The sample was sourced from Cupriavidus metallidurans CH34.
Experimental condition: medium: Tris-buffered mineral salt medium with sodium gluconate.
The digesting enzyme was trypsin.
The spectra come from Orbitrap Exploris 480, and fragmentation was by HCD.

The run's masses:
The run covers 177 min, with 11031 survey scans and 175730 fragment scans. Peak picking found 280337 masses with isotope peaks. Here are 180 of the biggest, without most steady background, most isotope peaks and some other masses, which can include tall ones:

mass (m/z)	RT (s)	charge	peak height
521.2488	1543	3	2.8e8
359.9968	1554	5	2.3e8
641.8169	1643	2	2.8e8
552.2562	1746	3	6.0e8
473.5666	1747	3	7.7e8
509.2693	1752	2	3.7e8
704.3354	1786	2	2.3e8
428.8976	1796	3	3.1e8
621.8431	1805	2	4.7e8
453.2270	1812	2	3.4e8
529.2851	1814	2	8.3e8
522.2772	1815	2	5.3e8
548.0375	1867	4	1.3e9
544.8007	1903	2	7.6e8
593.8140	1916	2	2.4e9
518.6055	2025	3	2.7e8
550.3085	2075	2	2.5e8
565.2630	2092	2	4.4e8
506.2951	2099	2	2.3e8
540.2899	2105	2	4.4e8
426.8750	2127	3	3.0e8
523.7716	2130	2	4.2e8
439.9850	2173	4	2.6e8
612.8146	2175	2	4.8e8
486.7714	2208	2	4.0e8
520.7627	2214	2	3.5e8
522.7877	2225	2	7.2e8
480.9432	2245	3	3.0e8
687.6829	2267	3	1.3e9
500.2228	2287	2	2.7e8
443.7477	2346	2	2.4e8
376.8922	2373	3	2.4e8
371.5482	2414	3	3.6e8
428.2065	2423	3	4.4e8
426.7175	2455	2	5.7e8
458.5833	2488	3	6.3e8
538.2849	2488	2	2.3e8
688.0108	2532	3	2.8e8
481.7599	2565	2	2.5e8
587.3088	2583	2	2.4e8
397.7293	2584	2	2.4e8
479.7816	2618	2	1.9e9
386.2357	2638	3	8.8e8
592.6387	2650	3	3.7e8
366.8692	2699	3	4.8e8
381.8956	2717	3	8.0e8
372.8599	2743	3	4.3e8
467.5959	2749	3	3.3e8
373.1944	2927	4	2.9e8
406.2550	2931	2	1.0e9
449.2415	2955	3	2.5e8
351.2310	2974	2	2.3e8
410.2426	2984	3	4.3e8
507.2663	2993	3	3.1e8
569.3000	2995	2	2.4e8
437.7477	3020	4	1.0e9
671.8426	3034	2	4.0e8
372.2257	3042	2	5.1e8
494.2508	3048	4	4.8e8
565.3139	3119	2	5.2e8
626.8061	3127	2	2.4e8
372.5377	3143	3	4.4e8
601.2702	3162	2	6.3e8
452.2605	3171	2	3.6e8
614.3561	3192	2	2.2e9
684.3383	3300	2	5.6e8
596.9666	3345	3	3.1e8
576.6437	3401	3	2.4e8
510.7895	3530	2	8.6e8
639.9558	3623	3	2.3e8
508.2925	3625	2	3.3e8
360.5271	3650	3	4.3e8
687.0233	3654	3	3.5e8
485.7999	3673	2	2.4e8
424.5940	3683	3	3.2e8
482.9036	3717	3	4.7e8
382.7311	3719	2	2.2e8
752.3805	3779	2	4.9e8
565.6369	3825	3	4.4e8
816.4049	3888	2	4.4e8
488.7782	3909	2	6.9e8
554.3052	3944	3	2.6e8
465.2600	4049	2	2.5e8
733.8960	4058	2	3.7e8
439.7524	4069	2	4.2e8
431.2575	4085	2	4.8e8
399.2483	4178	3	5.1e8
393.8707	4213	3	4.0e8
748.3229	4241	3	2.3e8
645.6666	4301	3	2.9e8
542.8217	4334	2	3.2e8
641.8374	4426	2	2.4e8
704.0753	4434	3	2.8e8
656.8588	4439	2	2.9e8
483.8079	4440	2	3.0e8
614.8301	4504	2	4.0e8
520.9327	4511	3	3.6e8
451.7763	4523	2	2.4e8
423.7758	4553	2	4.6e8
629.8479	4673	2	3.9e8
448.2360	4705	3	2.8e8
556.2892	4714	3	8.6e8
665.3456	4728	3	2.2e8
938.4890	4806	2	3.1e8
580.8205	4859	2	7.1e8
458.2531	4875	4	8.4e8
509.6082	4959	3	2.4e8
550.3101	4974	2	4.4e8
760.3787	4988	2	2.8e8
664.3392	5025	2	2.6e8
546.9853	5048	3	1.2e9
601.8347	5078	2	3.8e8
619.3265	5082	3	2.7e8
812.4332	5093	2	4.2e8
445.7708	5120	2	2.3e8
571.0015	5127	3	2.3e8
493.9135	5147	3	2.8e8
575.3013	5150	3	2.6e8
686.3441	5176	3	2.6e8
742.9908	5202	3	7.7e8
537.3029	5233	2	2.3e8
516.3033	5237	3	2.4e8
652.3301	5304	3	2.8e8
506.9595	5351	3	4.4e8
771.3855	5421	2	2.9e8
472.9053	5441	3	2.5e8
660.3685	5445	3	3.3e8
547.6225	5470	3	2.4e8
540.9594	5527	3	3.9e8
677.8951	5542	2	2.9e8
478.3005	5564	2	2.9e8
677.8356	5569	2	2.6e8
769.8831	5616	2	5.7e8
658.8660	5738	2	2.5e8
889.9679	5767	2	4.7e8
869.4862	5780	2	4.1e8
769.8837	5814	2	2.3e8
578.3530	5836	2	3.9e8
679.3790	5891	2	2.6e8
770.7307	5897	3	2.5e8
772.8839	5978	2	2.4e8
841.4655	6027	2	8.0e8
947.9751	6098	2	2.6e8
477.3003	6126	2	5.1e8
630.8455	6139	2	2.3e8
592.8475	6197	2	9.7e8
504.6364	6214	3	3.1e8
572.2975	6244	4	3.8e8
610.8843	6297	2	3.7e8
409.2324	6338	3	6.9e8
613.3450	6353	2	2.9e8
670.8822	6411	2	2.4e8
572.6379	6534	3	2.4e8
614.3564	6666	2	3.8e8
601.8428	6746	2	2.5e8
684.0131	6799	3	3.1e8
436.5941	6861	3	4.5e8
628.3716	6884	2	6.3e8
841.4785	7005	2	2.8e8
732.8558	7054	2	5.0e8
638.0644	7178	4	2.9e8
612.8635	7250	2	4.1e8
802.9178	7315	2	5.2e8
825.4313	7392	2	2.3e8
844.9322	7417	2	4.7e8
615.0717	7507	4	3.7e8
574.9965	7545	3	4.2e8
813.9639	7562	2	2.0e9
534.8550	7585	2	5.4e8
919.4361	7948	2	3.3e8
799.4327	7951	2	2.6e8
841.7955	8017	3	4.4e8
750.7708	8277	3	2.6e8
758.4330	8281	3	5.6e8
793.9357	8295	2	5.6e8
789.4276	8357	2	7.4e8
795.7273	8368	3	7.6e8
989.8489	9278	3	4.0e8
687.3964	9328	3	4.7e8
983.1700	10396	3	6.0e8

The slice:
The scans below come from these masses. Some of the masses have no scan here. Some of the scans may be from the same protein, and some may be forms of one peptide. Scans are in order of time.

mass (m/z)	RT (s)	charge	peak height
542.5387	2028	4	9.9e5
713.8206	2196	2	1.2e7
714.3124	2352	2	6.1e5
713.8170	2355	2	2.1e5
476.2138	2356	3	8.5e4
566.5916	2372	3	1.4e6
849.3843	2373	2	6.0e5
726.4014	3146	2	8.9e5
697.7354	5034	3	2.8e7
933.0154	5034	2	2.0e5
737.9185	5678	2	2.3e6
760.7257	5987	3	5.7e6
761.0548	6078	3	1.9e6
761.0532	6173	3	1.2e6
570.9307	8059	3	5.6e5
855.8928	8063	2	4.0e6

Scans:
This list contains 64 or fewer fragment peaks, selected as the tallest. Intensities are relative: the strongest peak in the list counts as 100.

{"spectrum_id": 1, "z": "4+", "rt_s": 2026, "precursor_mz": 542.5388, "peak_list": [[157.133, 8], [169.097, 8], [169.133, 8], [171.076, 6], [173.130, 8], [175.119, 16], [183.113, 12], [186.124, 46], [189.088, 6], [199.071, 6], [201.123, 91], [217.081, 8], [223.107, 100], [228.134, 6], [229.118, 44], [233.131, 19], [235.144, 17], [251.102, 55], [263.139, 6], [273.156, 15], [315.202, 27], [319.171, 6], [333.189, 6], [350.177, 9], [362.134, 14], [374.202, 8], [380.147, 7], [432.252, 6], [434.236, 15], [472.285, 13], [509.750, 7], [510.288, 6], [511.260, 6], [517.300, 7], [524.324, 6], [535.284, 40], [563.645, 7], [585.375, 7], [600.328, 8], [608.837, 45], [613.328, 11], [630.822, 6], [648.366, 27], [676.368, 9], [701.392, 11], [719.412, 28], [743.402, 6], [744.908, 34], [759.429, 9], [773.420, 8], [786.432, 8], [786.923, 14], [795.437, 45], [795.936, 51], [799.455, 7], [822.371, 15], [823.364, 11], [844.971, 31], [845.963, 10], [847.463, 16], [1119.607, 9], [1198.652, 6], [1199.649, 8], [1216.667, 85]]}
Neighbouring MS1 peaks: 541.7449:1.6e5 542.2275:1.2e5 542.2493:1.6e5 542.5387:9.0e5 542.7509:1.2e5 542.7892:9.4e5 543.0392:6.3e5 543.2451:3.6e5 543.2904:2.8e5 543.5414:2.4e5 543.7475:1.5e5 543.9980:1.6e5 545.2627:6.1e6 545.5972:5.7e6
Peak identities: internal-TS-H2O (171.076), y_1 (175.119), internal-GK (186.124), internal-TS (189.088), internal-ES-H2O (199.071), a_2 (201.123), internal-ES (217.081), internal-SY-CO (223.107), b_2 (229.118), internal-YV-CO (235.144), internal-SY (251.102), internal-YV (263.139), internal-SK(+57.02) (273.156), y_3 (333.189), internal-ESY-H2O (362.134), internal-TSGK (374.202), internal-ESY (380.147), y_4 (434.236), y_5 (535.284), y_16³⁺ (563.645), y_11-NH3²⁺ (600.328), y_11²⁺ (608.837), y_6 (648.366), y_13²⁺ (701.392), y_7 (719.412), y_14²⁺ (744.908), y_15-H2O²⁺ (786.432), y_15-NH3²⁺ (786.923), y_15²⁺ (795.437), y_15²⁺ isotope (795.936), y_16²⁺ (844.971), y_8 (847.463), y_10 (1119.607), y_11-H2O (1198.652), y_11-NH3 (1199.649), y_11 (1216.667)
Plausible peptides:
1) VESYVTSGKPSK(+57.02)QALTTTGR - moderate
Protein: DUF4198 domain-containing protein (Rmet_5638, Q1LBH9), if the peptide is right

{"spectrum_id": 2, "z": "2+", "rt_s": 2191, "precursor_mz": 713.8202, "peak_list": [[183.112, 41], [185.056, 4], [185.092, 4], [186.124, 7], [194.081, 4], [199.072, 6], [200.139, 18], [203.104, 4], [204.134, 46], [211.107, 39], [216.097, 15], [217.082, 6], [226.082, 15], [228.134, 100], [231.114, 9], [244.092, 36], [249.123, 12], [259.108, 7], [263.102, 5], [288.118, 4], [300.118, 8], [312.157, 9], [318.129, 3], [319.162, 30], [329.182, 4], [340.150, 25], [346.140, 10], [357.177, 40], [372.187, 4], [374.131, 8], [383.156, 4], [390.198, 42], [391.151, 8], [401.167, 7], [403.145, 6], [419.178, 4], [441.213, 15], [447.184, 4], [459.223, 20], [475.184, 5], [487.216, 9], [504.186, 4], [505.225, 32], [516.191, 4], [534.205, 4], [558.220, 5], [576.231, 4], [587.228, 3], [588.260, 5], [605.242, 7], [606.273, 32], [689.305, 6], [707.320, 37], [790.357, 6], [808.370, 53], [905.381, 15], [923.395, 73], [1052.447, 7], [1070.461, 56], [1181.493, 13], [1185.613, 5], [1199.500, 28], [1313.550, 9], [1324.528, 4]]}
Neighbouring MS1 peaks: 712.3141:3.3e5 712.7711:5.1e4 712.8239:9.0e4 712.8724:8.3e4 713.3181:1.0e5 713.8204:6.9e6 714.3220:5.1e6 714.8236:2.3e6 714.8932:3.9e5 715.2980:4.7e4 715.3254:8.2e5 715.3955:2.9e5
Peak identities: internal-TT-H2O (185.092), y_2-H2O (186.124), internal-DT-H2O (199.072), a_2 (200.139), internal-TT (203.104), y_2 (204.134), b_2-NH3 (211.107), internal-NE-CO (216.097), internal-DT (217.082), internal-NE-H2O (226.082), b_2 (228.134), internal-NE (244.092), internal-FD (263.102), internal-TDA (288.118), internal-DTT-H2O (300.118), internal-DTT (318.129), y_3 (319.162), a_3 (329.182), b_3-NH3 (340.150), b_3 (357.177), y_4-H2O (372.187), y_4 (390.198), internal-TDAD (403.145), internal-DTTT (419.178), b_4-NH3 (487.216), y_5 (505.225), y_6-H2O (588.260), y_6 (606.273), y_7-H2O (689.305), y_7 (707.320), y_8-H2O (790.357), y_8 (808.370), b_8-NH3 (905.381), y_9 (923.395), y_10-H2O (1052.447), y_10 (1070.461), y_11-H2O (1181.493), y_11 (1199.500), y_12 (1313.550)
Plausible peptides:
1) LNEFDTTTDADGK - very high
Protein: DUF4198 domain-containing protein (Rmet_5638, Q1LBH9)

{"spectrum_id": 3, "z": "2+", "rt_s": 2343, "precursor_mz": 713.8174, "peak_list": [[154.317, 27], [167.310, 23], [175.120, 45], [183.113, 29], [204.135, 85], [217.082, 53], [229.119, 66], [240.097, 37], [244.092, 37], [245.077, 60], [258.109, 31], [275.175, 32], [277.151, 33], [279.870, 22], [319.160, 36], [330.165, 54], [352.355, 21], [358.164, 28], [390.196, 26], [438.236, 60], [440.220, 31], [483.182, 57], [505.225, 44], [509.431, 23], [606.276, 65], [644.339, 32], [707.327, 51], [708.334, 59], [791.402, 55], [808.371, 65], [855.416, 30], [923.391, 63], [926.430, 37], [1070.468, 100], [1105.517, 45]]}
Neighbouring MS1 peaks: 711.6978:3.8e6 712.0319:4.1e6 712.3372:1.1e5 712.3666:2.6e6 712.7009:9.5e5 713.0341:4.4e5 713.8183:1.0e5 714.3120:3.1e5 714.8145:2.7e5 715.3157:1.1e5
The same precursor as scan 2, but 3 min later. The peaks in common include that scan's y_3, y_4, y_5, y_6, y_7, y_8, y_9 and y_10.
Peak identities: y_2 (204.135), internal-ADG (244.092), y_3 (319.160), y_4 (390.196), y_5 (505.225), y_6 (606.276), y_7 (707.327), y_8 (808.371), y_9 (923.391), y_10 (1070.468)
Plausible peptides:
1) LNEFDTTTDADGK - very high
Protein: DUF4198 domain-containing protein (Rmet_5638, Q1LBH9)

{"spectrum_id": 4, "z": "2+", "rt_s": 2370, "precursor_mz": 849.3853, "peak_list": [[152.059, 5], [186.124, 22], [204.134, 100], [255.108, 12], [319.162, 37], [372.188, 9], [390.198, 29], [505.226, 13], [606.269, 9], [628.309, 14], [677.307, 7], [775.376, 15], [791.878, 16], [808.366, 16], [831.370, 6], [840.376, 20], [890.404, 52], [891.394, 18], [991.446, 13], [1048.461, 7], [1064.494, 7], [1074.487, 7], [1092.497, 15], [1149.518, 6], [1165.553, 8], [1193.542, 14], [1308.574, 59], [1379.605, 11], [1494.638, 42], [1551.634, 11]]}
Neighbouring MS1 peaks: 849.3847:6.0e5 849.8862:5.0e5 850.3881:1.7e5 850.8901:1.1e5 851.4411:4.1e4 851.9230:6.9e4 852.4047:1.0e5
Compared with scan 2, the neutral mass is about 271.13 Da heavier. Shared peaks include scan 2's y_2, y_3, y_4, y_5, y_6 and y_8. Shifted by that mass: that scan's b_3 to 628.309 (b_5 here).
Peak identities: y_2-H2O (186.124), y_2 (204.134), b_2-NH3 (255.108), y_3 (319.162), y_4-H2O (372.188), y_4 (390.198), y_5 (505.226), y_6 (606.269), b_5 (628.309), b_6 (775.376), y_14²⁺ (791.878), y_8 (808.366), prec-H2O²⁺ (840.376), b_7 (890.404), b_8 (991.446), b_9-H2O (1074.487), b_9 (1092.497), a_10 (1165.553), b_10 (1193.542), b_11 (1308.574), b_12 (1379.605), b_13 (1494.638), b_14 (1551.634)
Plausible peptides:
1) DRLNEFDTTTDADGK - very high
Protein: DUF4198 domain-containing protein (Rmet_5638, Q1LBH9)

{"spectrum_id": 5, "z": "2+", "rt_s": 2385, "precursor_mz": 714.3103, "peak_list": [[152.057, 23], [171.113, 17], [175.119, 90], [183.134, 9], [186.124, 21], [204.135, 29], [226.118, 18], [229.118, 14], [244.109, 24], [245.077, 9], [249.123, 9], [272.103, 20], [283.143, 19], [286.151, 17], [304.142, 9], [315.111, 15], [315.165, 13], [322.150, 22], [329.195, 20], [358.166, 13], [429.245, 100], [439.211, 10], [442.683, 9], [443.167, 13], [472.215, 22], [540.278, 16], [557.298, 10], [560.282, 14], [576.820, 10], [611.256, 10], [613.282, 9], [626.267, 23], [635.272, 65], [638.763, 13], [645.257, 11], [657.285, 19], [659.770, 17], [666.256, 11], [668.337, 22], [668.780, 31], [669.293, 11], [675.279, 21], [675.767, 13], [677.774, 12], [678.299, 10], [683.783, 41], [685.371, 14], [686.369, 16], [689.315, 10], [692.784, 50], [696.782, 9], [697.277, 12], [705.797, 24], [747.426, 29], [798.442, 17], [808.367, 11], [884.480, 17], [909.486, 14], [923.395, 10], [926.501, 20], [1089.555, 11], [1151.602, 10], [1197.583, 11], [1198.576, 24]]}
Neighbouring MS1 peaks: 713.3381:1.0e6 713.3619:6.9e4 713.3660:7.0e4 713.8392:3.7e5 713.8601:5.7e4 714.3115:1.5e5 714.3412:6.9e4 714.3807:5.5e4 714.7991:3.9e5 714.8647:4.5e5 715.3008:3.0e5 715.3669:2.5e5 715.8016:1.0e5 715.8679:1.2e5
Compared with scan 2, this peptide measures about 0.98 Da heavier. Recurring here: scan 2's y_2 and y_8. Moved by the same mass: that scan's b_2 to 229.118, b_3 to 358.166.
Peak identities: y_2-H2O (186.124), y_2 (204.135), b_2 (229.118), b_3 (358.166), y_7-H2O (689.315), prec-NH3²⁺ (705.797), y_8 (808.367), b_8 (923.395)
Plausible peptides:
1) LN(+0.98)EFDTTTDADGK - low
Protein: DUF4198 domain-containing protein (Rmet_5638, Q1LBH9), if the peptide is right

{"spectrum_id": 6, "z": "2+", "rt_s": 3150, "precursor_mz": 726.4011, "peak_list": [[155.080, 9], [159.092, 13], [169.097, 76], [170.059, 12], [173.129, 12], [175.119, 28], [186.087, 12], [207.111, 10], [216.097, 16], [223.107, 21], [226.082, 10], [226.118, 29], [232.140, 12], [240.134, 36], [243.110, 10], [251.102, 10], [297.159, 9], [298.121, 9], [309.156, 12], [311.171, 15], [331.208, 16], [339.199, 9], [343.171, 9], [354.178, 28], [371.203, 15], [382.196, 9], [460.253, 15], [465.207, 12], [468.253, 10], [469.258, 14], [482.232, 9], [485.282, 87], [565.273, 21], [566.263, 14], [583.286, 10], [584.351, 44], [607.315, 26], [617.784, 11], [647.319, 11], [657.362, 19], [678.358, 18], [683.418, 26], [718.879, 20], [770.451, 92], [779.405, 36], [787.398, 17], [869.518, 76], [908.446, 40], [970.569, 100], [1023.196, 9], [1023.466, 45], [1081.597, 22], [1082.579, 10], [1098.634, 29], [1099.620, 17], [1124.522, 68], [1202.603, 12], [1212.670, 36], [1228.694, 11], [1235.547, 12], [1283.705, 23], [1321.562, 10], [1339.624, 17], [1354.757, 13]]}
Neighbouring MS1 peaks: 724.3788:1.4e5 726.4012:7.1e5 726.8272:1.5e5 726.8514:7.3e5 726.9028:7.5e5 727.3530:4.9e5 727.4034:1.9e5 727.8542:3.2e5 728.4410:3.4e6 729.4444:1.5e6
Peak identities: internal-PG (155.080), b_2 (169.097), y_1 (175.119), internal-AN (186.087), b_3 (240.134), internal-NQ (243.110), internal-VPGG (311.171), y_3 (331.208), b_4 (354.178), y_4-NH3 (371.203), b_5-NH3 (465.207), y_5-NH3 (468.253), b_5 (482.232), y_5 (485.282), b_6-H2O (565.273), b_6 (583.286), y_6 (584.351), y_7 (683.418), y_8 (770.451), y_9 (869.518), y_10 (970.569), y_11-NH3 (1081.597), y_11 (1098.634), y_12 (1212.670), y_13 (1283.705)
Plausible peptides:
1) PAANQTVSVVPGGVR - very high
Protein: DUF4198 domain-containing protein (Rmet_5638, Q1LBH9)

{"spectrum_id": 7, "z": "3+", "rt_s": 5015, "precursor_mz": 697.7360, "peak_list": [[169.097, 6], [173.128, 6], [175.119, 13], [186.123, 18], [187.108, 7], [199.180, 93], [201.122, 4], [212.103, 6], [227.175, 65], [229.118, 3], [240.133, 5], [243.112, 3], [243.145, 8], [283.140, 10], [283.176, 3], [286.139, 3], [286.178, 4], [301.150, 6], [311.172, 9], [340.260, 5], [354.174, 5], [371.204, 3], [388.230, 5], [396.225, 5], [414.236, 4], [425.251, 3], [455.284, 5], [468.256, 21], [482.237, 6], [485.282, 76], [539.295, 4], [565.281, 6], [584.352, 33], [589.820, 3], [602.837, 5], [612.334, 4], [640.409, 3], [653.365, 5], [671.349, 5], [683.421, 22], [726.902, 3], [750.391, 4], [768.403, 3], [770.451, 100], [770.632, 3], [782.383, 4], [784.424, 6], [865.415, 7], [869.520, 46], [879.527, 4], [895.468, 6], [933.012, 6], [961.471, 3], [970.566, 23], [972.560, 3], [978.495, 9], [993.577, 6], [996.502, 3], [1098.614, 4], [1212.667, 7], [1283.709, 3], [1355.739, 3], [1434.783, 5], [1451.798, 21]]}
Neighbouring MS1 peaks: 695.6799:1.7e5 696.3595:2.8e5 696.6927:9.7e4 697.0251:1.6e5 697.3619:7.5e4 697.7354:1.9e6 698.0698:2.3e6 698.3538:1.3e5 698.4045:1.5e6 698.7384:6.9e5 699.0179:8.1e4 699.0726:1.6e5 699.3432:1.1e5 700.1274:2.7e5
Relative to scan 6, this peptide measures about 639.40 Da heavier. Recurring here: that scan's y_6, y_7, y_8, y_9, y_10, y_11, y_12 and y_13. Shifted by that mass: that scan's b_3 to 879.527 (b_9 here), b_4 to 993.577 (b_10 here).
Peak identities: internal-PA (169.097), internal-TV-CO (173.128), y_1 (175.119), internal-GK (186.123), internal-VS (187.108), a_2 (199.180), internal-TV (201.122), internal-PGG (212.103), b_2 (227.175), internal-LD (229.118), internal-PAA (240.133), y_5²⁺ (243.145), internal-GKP (283.176), internal-LDG (286.139), internal-VSV (286.178), internal-DGK (301.150), internal-VPGG (311.172), b_3 (340.260), internal-PAAN (354.174), y_4-NH3 (371.204), y_4 (388.230), internal-LDGK (414.236), b_4 (455.284), y_5-NH3 (468.256), internal-PAANQ (482.237), y_5 (485.282), y_6 (584.352), b_12-H2O²⁺ (602.837), b_6 (640.409), y_7 (683.421), y_8 (770.451), y_9 (869.520), b_9 (879.527), y_19²⁺ (933.012), y_10 (970.566), b_10 (993.577), y_11 (1098.614), y_12 (1212.667), y_13 (1283.709), y_15-NH3 (1434.783), y_15 (1451.798)
Plausible peptides:
1) LLLDGKPAANQTVSVVPGGVR - very high
Protein: DUF4198 domain-containing protein (Rmet_5638, Q1LBH9)

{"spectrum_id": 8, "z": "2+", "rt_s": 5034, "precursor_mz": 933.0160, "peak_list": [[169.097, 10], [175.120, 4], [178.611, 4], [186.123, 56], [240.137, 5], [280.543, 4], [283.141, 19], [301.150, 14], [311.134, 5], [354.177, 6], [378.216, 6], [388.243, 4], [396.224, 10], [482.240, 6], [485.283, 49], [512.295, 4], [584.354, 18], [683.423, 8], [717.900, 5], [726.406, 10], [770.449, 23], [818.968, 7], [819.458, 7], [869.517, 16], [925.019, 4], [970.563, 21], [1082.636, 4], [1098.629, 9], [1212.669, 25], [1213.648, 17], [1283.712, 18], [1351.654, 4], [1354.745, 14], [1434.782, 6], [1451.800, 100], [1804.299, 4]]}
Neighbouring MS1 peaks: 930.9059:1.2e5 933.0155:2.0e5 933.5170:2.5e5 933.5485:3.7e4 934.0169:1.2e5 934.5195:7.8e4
Against scan 7, this peptide measures about 226.17 Da lighter. The two peak together, so the shorter may have broken off the longer in the ion source. Recurring here: that scan's y_7, y_8, y_9, y_10, y_11, y_12, y_13 and y_15.
Peak identities: internal-PA (169.097), y_1 (175.120), internal-GK (186.123), internal-PAA (240.137), internal-DGK (301.150), internal-PAAN (354.177), b_4-H2O (396.224), internal-PAANQ (482.240), y_5 (485.283), y_6 (584.354), y_7 (683.423), y_15-NH3²⁺ (717.900), y_15²⁺ (726.406), y_8 (770.449), y_17²⁺ (818.968), y_9 (869.517), y_10 (970.563), y_11 (1098.629), y_12 (1212.669), y_13 (1283.712), y_14 (1354.745), y_15-NH3 (1434.782), y_15 (1451.800)
Plausible peptides:
1) LDGKPAANQTVSVVPGGVR - very high
Protein: DUF4198 domain-containing protein (Rmet_5638, Q1LBH9)

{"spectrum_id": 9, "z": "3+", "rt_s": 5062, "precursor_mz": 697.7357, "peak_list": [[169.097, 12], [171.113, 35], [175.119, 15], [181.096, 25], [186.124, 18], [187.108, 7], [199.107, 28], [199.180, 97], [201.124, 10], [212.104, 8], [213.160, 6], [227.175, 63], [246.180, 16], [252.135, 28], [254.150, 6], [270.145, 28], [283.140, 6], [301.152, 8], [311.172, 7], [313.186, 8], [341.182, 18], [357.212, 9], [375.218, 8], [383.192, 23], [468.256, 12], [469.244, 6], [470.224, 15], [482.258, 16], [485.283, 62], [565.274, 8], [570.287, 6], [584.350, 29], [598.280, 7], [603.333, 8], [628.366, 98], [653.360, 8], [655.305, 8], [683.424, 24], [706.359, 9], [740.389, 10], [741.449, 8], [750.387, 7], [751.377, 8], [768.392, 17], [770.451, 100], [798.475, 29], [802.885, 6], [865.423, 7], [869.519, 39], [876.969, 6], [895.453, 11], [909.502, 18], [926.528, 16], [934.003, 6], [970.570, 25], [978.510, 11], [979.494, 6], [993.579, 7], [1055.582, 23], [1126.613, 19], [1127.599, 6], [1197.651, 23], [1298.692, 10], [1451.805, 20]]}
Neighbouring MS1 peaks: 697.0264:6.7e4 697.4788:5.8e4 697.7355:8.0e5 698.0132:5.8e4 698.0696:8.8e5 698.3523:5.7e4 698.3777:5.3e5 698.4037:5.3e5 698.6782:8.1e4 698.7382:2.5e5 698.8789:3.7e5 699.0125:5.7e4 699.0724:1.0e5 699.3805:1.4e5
The same precursor as scan 7. The peaks in common include scan 7's y_1, y_5, y_6, y_7, y_8, y_9, y_10 and y_15.
Peak identities: internal-PA (169.097), y_1 (175.119), internal-GK (186.124), internal-VS (187.108), a_2 (199.180), internal-TV (201.124), internal-PGG (212.104), b_2 (227.175), internal-VPG (254.150), internal-DGK (301.152), internal-VPGG (311.172), y_5-NH3 (468.256), y_5 (485.283), y_6 (584.350), b_12-NH3²⁺ (603.333), y_7 (683.424), y_8 (770.451), y_9 (869.519), b_19²⁺ (909.502), y_10 (970.570), b_10 (993.579), y_15 (1451.805)
Plausible peptides:
1) LLLDGKPAANQTVSVVPGGVR - very high
Protein: DUF4198 domain-containing protein (Rmet_5638, Q1LBH9)

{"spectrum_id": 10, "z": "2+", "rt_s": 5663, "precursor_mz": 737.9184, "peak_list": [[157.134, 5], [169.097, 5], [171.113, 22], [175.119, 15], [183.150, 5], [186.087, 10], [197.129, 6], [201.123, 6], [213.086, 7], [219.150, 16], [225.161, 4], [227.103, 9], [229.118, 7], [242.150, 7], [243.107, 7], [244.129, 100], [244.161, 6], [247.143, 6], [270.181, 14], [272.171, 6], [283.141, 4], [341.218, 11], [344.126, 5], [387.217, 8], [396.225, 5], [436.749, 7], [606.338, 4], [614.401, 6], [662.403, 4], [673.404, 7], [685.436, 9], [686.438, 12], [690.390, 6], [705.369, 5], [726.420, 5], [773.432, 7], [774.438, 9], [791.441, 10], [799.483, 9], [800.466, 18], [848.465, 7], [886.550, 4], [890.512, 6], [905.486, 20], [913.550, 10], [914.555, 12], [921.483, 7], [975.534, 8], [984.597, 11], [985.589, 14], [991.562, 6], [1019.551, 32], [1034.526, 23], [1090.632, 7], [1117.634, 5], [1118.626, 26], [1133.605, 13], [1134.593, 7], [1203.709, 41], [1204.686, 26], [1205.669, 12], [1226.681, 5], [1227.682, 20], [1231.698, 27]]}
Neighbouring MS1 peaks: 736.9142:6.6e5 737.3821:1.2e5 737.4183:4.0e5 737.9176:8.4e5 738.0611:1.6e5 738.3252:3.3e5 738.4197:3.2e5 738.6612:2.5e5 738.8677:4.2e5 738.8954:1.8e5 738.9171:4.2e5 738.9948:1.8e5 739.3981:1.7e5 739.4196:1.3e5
Peak identities: y_2-NH3 (227.103), y_2 (244.129), b_7-H2O²⁺ (387.217), b_7²⁺ (396.225), b_8-H2O²⁺ (436.749), a_6 (662.403), b_6 (690.390), b_7-H2O (773.432), b_7 (791.441), b_8 (890.512), a_9 (991.562), b_9 (1019.551), a_10 (1090.632), b_10 (1118.626), a_11 (1203.709), b_11 (1231.698)
Plausible peptides:
1) RVTYAVTVEVLPQ - high
Protein: DUF4198 domain-containing protein (Rmet_5638, Q1LBH9)

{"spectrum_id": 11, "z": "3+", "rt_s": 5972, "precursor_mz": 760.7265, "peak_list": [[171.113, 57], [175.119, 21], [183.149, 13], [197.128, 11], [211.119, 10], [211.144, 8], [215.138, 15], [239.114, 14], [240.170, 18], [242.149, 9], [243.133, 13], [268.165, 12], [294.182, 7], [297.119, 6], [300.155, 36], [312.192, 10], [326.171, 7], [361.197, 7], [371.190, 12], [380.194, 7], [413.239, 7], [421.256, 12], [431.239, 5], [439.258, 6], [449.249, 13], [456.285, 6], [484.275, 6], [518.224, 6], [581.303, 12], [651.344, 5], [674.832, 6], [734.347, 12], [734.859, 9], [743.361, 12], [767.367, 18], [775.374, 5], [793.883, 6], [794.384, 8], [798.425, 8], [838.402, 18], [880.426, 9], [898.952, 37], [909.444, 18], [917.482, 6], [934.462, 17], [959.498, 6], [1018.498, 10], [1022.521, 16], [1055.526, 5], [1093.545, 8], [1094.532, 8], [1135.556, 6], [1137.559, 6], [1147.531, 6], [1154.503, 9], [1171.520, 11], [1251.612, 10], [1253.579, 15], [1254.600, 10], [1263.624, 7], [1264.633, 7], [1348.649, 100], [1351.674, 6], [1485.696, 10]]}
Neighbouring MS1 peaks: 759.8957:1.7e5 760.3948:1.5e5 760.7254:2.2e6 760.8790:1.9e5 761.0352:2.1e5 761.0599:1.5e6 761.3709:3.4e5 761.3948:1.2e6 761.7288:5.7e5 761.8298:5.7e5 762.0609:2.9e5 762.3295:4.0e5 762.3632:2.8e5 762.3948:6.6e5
Peak identities: b_2 (171.113), y_1 (175.119), internal-PI-CO (183.149), internal-IT-H2O (197.128), internal-TH-CO (211.119), internal-PI (211.144), internal-IT (215.138), internal-TH (239.114), internal-LE (243.133), internal-PIT-H2O (294.182), b_3 (300.155), internal-PIT (312.192), internal-DLAA (371.190), b_4 (413.239), internal-PITH (449.249), b_5 (484.275), y_5 (581.303), y_13²⁺ (674.832), y_14-H2O²⁺ (734.347), y_14²⁺ (743.361), y_7 (767.367), y_15²⁺ (793.883), y_15²⁺ isotope (794.384), y_8 (838.402), y_17²⁺ (898.952), y_9 (909.444), y_18²⁺ (934.462), y_10 (1022.521), y_20²⁺ (1055.526), y_11 (1137.559), y_12 (1251.612), y_13 (1348.649), y_14 (1485.696)
Plausible peptides:
1) GLELAPITHPNDLAAGETASFR - very high
Protein: DUF4198 domain-containing protein (Rmet_5638, Q1LBH9)

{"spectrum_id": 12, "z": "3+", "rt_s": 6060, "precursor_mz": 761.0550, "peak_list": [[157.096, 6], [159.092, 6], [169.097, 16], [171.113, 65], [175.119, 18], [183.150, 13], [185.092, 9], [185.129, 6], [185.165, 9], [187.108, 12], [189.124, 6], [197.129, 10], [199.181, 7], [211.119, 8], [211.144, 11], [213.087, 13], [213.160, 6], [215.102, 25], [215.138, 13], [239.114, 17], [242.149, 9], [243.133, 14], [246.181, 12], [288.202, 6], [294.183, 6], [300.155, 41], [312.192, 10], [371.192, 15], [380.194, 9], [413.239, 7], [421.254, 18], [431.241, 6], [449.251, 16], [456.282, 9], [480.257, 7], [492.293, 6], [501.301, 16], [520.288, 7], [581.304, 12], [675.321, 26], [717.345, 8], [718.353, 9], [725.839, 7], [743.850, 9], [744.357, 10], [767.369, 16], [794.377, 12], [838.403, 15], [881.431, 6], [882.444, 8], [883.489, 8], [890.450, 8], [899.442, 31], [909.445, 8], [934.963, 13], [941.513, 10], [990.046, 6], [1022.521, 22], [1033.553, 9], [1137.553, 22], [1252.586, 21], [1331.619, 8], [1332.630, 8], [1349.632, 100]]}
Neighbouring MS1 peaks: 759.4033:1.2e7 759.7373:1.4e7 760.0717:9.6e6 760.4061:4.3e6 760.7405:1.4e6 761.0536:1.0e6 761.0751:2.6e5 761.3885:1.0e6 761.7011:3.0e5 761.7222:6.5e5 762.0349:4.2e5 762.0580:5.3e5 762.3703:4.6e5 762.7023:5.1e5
Compared with scan 11, the neutral mass is about 0.99 Da heavier. Recurring here: scan 11's b_4, y_1, y_5, y_7, y_8, y_9, y_10 and y_11. Shifted by that mass, divided by the ion's charge: that scan's y_12 to 1252.586, y_13 to 1349.632, y_13²⁺ to 675.321, y_14²⁺ to 743.850, y_15²⁺ to 794.377.
Peak identities: internal-AP (169.097), b_2 (171.113), y_1 (175.119), internal-PI-CO (183.150), internal-PN(+0.98)-CO (185.092), internal-LA (185.129), internal-IT-H2O (197.129), internal-TH-CO (211.119), internal-PI (211.144), internal-PN(+0.98) (213.087), internal-IT (215.138), internal-TH (239.114), internal-LE (243.133), internal-PIT-H2O (294.183), b_3 (300.155), internal-PIT (312.192), internal-DLAA (371.192), b_4 (413.239), internal-PITH (449.251), y_4 (480.257), y_5 (581.304), y_13²⁺ (675.321), y_14²⁺ (743.850), y_14²⁺ isotope (744.357), y_7 (767.369), y_15²⁺ (794.377), y_8 (838.403), y_17²⁺ (899.442), y_9 (909.445), y_18²⁺ (934.963), y_10 (1022.521), y_11 (1137.553), y_12 (1252.586), y_13-H2O (1331.619), y_13-H2O isotope (1332.630), y_13 (1349.632)
Plausible peptides:
1) GLELAPITHPN(+0.98)DLAAGETASFR - very high
Protein: DUF4198 domain-containing protein (Rmet_5638, Q1LBH9)

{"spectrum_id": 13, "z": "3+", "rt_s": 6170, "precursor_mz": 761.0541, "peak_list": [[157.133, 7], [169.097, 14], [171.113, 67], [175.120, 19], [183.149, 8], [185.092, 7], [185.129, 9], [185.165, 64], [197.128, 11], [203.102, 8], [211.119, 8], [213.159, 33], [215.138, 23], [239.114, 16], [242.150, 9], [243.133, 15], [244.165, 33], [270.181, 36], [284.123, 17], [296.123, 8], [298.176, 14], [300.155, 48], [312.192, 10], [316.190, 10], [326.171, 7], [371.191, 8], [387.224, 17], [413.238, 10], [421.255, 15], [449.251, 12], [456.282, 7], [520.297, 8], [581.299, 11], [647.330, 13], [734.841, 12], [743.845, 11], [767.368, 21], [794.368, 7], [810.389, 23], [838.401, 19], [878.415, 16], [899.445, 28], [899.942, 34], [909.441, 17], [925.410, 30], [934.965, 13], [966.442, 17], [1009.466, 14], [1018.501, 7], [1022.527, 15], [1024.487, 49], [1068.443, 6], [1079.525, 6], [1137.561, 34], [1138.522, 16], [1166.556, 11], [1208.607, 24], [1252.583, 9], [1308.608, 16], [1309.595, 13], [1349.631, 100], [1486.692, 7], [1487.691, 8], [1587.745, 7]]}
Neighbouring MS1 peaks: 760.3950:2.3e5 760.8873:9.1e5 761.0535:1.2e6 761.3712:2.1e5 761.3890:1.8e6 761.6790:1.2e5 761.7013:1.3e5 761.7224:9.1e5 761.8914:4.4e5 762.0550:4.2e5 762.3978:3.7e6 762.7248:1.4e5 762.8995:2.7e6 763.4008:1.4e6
The same precursor as scan 12, but 2 min later. The peaks in common include scan 12's y_10, y_11, y_12, y_13, y_14²⁺, y_15²⁺, y_17²⁺ and y_18²⁺.
Peak identities: b_2 (171.113), y_1 (175.120), b_3 (300.155), internal-PIT (312.192), internal-DLAA (371.191), b_4 (413.238), internal-PITH (449.251), y_5 (581.299), y_14-H2O²⁺ (734.841), y_14²⁺ (743.845), y_7 (767.368), y_15²⁺ (794.368), y_8 (838.401), y_17²⁺ (899.445), y_17²⁺ isotope (899.942), y_9 (909.441), y_18²⁺ (934.965), y_10 (1022.527), y_11 (1137.561), y_12 (1252.583), y_13 (1349.631), y_14 (1486.692), y_14 isotope (1487.691), y_15 (1587.745)
Plausible peptides:
1) GLELAPITHPN(+0.98)DLAAGETASFR - very high
Protein: DUF4198 domain-containing protein (Rmet_5638, Q1LBH9)

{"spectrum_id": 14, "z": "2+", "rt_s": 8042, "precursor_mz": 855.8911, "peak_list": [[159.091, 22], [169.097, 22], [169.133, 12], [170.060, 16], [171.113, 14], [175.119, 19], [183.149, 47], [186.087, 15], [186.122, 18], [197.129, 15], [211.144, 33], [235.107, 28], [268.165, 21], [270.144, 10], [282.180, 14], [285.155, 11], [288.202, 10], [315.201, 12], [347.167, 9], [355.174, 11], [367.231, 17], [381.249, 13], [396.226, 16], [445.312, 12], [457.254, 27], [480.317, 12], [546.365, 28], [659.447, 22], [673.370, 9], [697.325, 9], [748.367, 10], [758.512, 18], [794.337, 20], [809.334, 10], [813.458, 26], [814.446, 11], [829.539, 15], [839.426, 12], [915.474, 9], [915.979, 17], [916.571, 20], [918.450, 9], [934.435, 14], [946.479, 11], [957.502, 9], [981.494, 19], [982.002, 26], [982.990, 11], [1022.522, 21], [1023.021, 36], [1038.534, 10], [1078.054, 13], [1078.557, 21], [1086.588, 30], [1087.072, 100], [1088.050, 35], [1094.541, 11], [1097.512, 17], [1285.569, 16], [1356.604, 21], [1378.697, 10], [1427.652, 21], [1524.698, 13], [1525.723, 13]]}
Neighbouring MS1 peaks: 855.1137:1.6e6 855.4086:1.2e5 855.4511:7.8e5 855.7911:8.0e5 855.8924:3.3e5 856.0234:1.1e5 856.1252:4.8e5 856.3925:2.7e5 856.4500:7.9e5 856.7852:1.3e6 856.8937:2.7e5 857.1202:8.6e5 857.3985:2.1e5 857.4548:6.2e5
Peak identities: imm W (159.091), y_1 (175.119), y_2 (288.202), b_3 (355.174), y_6 (748.367), y_7 (934.435), y_8 (1097.512), y_10 (1285.569), y_11 (1356.604), y_12 (1427.652), y_13 (1524.698)
Plausible peptides:
1) WPAAGMYWMEAELR - high
Protein: DUF4198 domain-containing protein (Rmet_5638, Q1LBH9)

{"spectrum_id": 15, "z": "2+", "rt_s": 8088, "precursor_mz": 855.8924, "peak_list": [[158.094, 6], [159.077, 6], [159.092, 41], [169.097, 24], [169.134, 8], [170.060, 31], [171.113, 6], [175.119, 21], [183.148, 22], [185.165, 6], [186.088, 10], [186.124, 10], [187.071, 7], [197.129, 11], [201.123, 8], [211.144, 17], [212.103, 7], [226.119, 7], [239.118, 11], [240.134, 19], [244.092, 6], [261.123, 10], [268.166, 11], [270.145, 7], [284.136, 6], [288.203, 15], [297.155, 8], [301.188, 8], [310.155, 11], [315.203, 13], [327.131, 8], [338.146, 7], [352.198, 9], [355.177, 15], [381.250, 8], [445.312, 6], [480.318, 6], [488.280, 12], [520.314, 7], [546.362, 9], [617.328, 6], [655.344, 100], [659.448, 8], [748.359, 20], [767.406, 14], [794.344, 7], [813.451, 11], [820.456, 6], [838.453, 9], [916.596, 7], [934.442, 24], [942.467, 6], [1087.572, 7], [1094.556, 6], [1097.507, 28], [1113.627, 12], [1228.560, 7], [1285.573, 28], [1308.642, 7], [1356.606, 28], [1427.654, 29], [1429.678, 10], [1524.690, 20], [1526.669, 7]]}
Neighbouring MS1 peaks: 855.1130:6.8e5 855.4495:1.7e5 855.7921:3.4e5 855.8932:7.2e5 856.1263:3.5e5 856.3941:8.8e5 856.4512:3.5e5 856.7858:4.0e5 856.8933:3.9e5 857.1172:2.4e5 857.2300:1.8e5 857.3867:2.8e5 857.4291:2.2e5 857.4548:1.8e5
The same precursor as scan 14. Shared peaks include scan 14's y_2, y_6, y_7, y_8, y_10, y_11, y_12 and y_13.
Peak identities: y_1-NH3 (158.094), imm W (159.092), y_1 (175.119), internal-PAA (240.134), b_2 (284.136), y_2 (288.203), internal-PAAG (297.155), b_3 (355.177), y_4 (488.280), y_5 (617.328), y_6 (748.359), y_7 (934.442), y_8 (1097.507), y_9 (1228.560), y_10 (1285.573), y_11 (1356.606), y_12 (1427.654), y_13 (1524.690)
Plausible peptides:
1) WPAAGMYWMEAELR - very high
Protein: DUF4198 domain-containing protein (Rmet_5638, Q1LBH9)

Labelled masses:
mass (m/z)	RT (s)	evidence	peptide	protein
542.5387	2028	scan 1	VESYVTSGKPSK(+57.02)QALTTTGR (uncertain)	DUF4198 domain-containing protein (Q1LBH9), if the peptide is right
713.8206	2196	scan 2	LNEFDTTTDADGK	DUF4198 domain-containing protein (Q1LBH9)
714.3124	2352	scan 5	LN(+0.98)EFDTTTDADGK (uncertain)	DUF4198 domain-containing protein (Q1LBH9), if the peptide is right
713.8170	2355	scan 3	LNEFDTTTDADGK	DUF4198 domain-containing protein (Q1LBH9)
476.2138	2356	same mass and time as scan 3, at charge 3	LNEFDTTTDADGK	DUF4198 domain-containing protein (Q1LBH9)
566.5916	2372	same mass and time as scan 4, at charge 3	DRLNEFDTTTDADGK	DUF4198 domain-containing protein (Q1LBH9)
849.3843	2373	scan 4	DRLNEFDTTTDADGK	DUF4198 domain-containing protein (Q1LBH9)
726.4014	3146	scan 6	PAANQTVSVVPGGVR	DUF4198 domain-containing protein (Q1LBH9)
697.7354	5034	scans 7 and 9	LLLDGKPAANQTVSVVPGGVR	DUF4198 domain-containing protein (Q1LBH9)
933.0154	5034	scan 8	LDGKPAANQTVSVVPGGVR	DUF4198 domain-containing protein (Q1LBH9)
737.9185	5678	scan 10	RVTYAVTVEVLPQ	DUF4198 domain-containing protein (Q1LBH9)
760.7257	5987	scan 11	GLELAPITHPNDLAAGETASFR	DUF4198 domain-containing protein (Q1LBH9)
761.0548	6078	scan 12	GLELAPITHPN(+0.98)DLAAGETASFR	DUF4198 domain-containing protein (Q1LBH9)
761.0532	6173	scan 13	GLELAPITHPN(+0.98)DLAAGETASFR	DUF4198 domain-containing protein (Q1LBH9)
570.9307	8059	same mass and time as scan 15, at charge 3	WPAAGMYWMEAELR	DUF4198 domain-containing protein (Q1LBH9)
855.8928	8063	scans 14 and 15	WPAAGMYWMEAELR	DUF4198 domain-containing protein (Q1LBH9)

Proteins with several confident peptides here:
- Scans 2, 3, 4, 6, 7, 8, 9, 10, 11, 12, 13, 14 and 15: 8 peptides of DUF4198 domain-containing protein (Rmet_5638, Q1LBH9). These scans cover residues 175-217, 220-234, 239-252 and 265-277 of its 277 residues. Scans 1 and 5 may belong here too.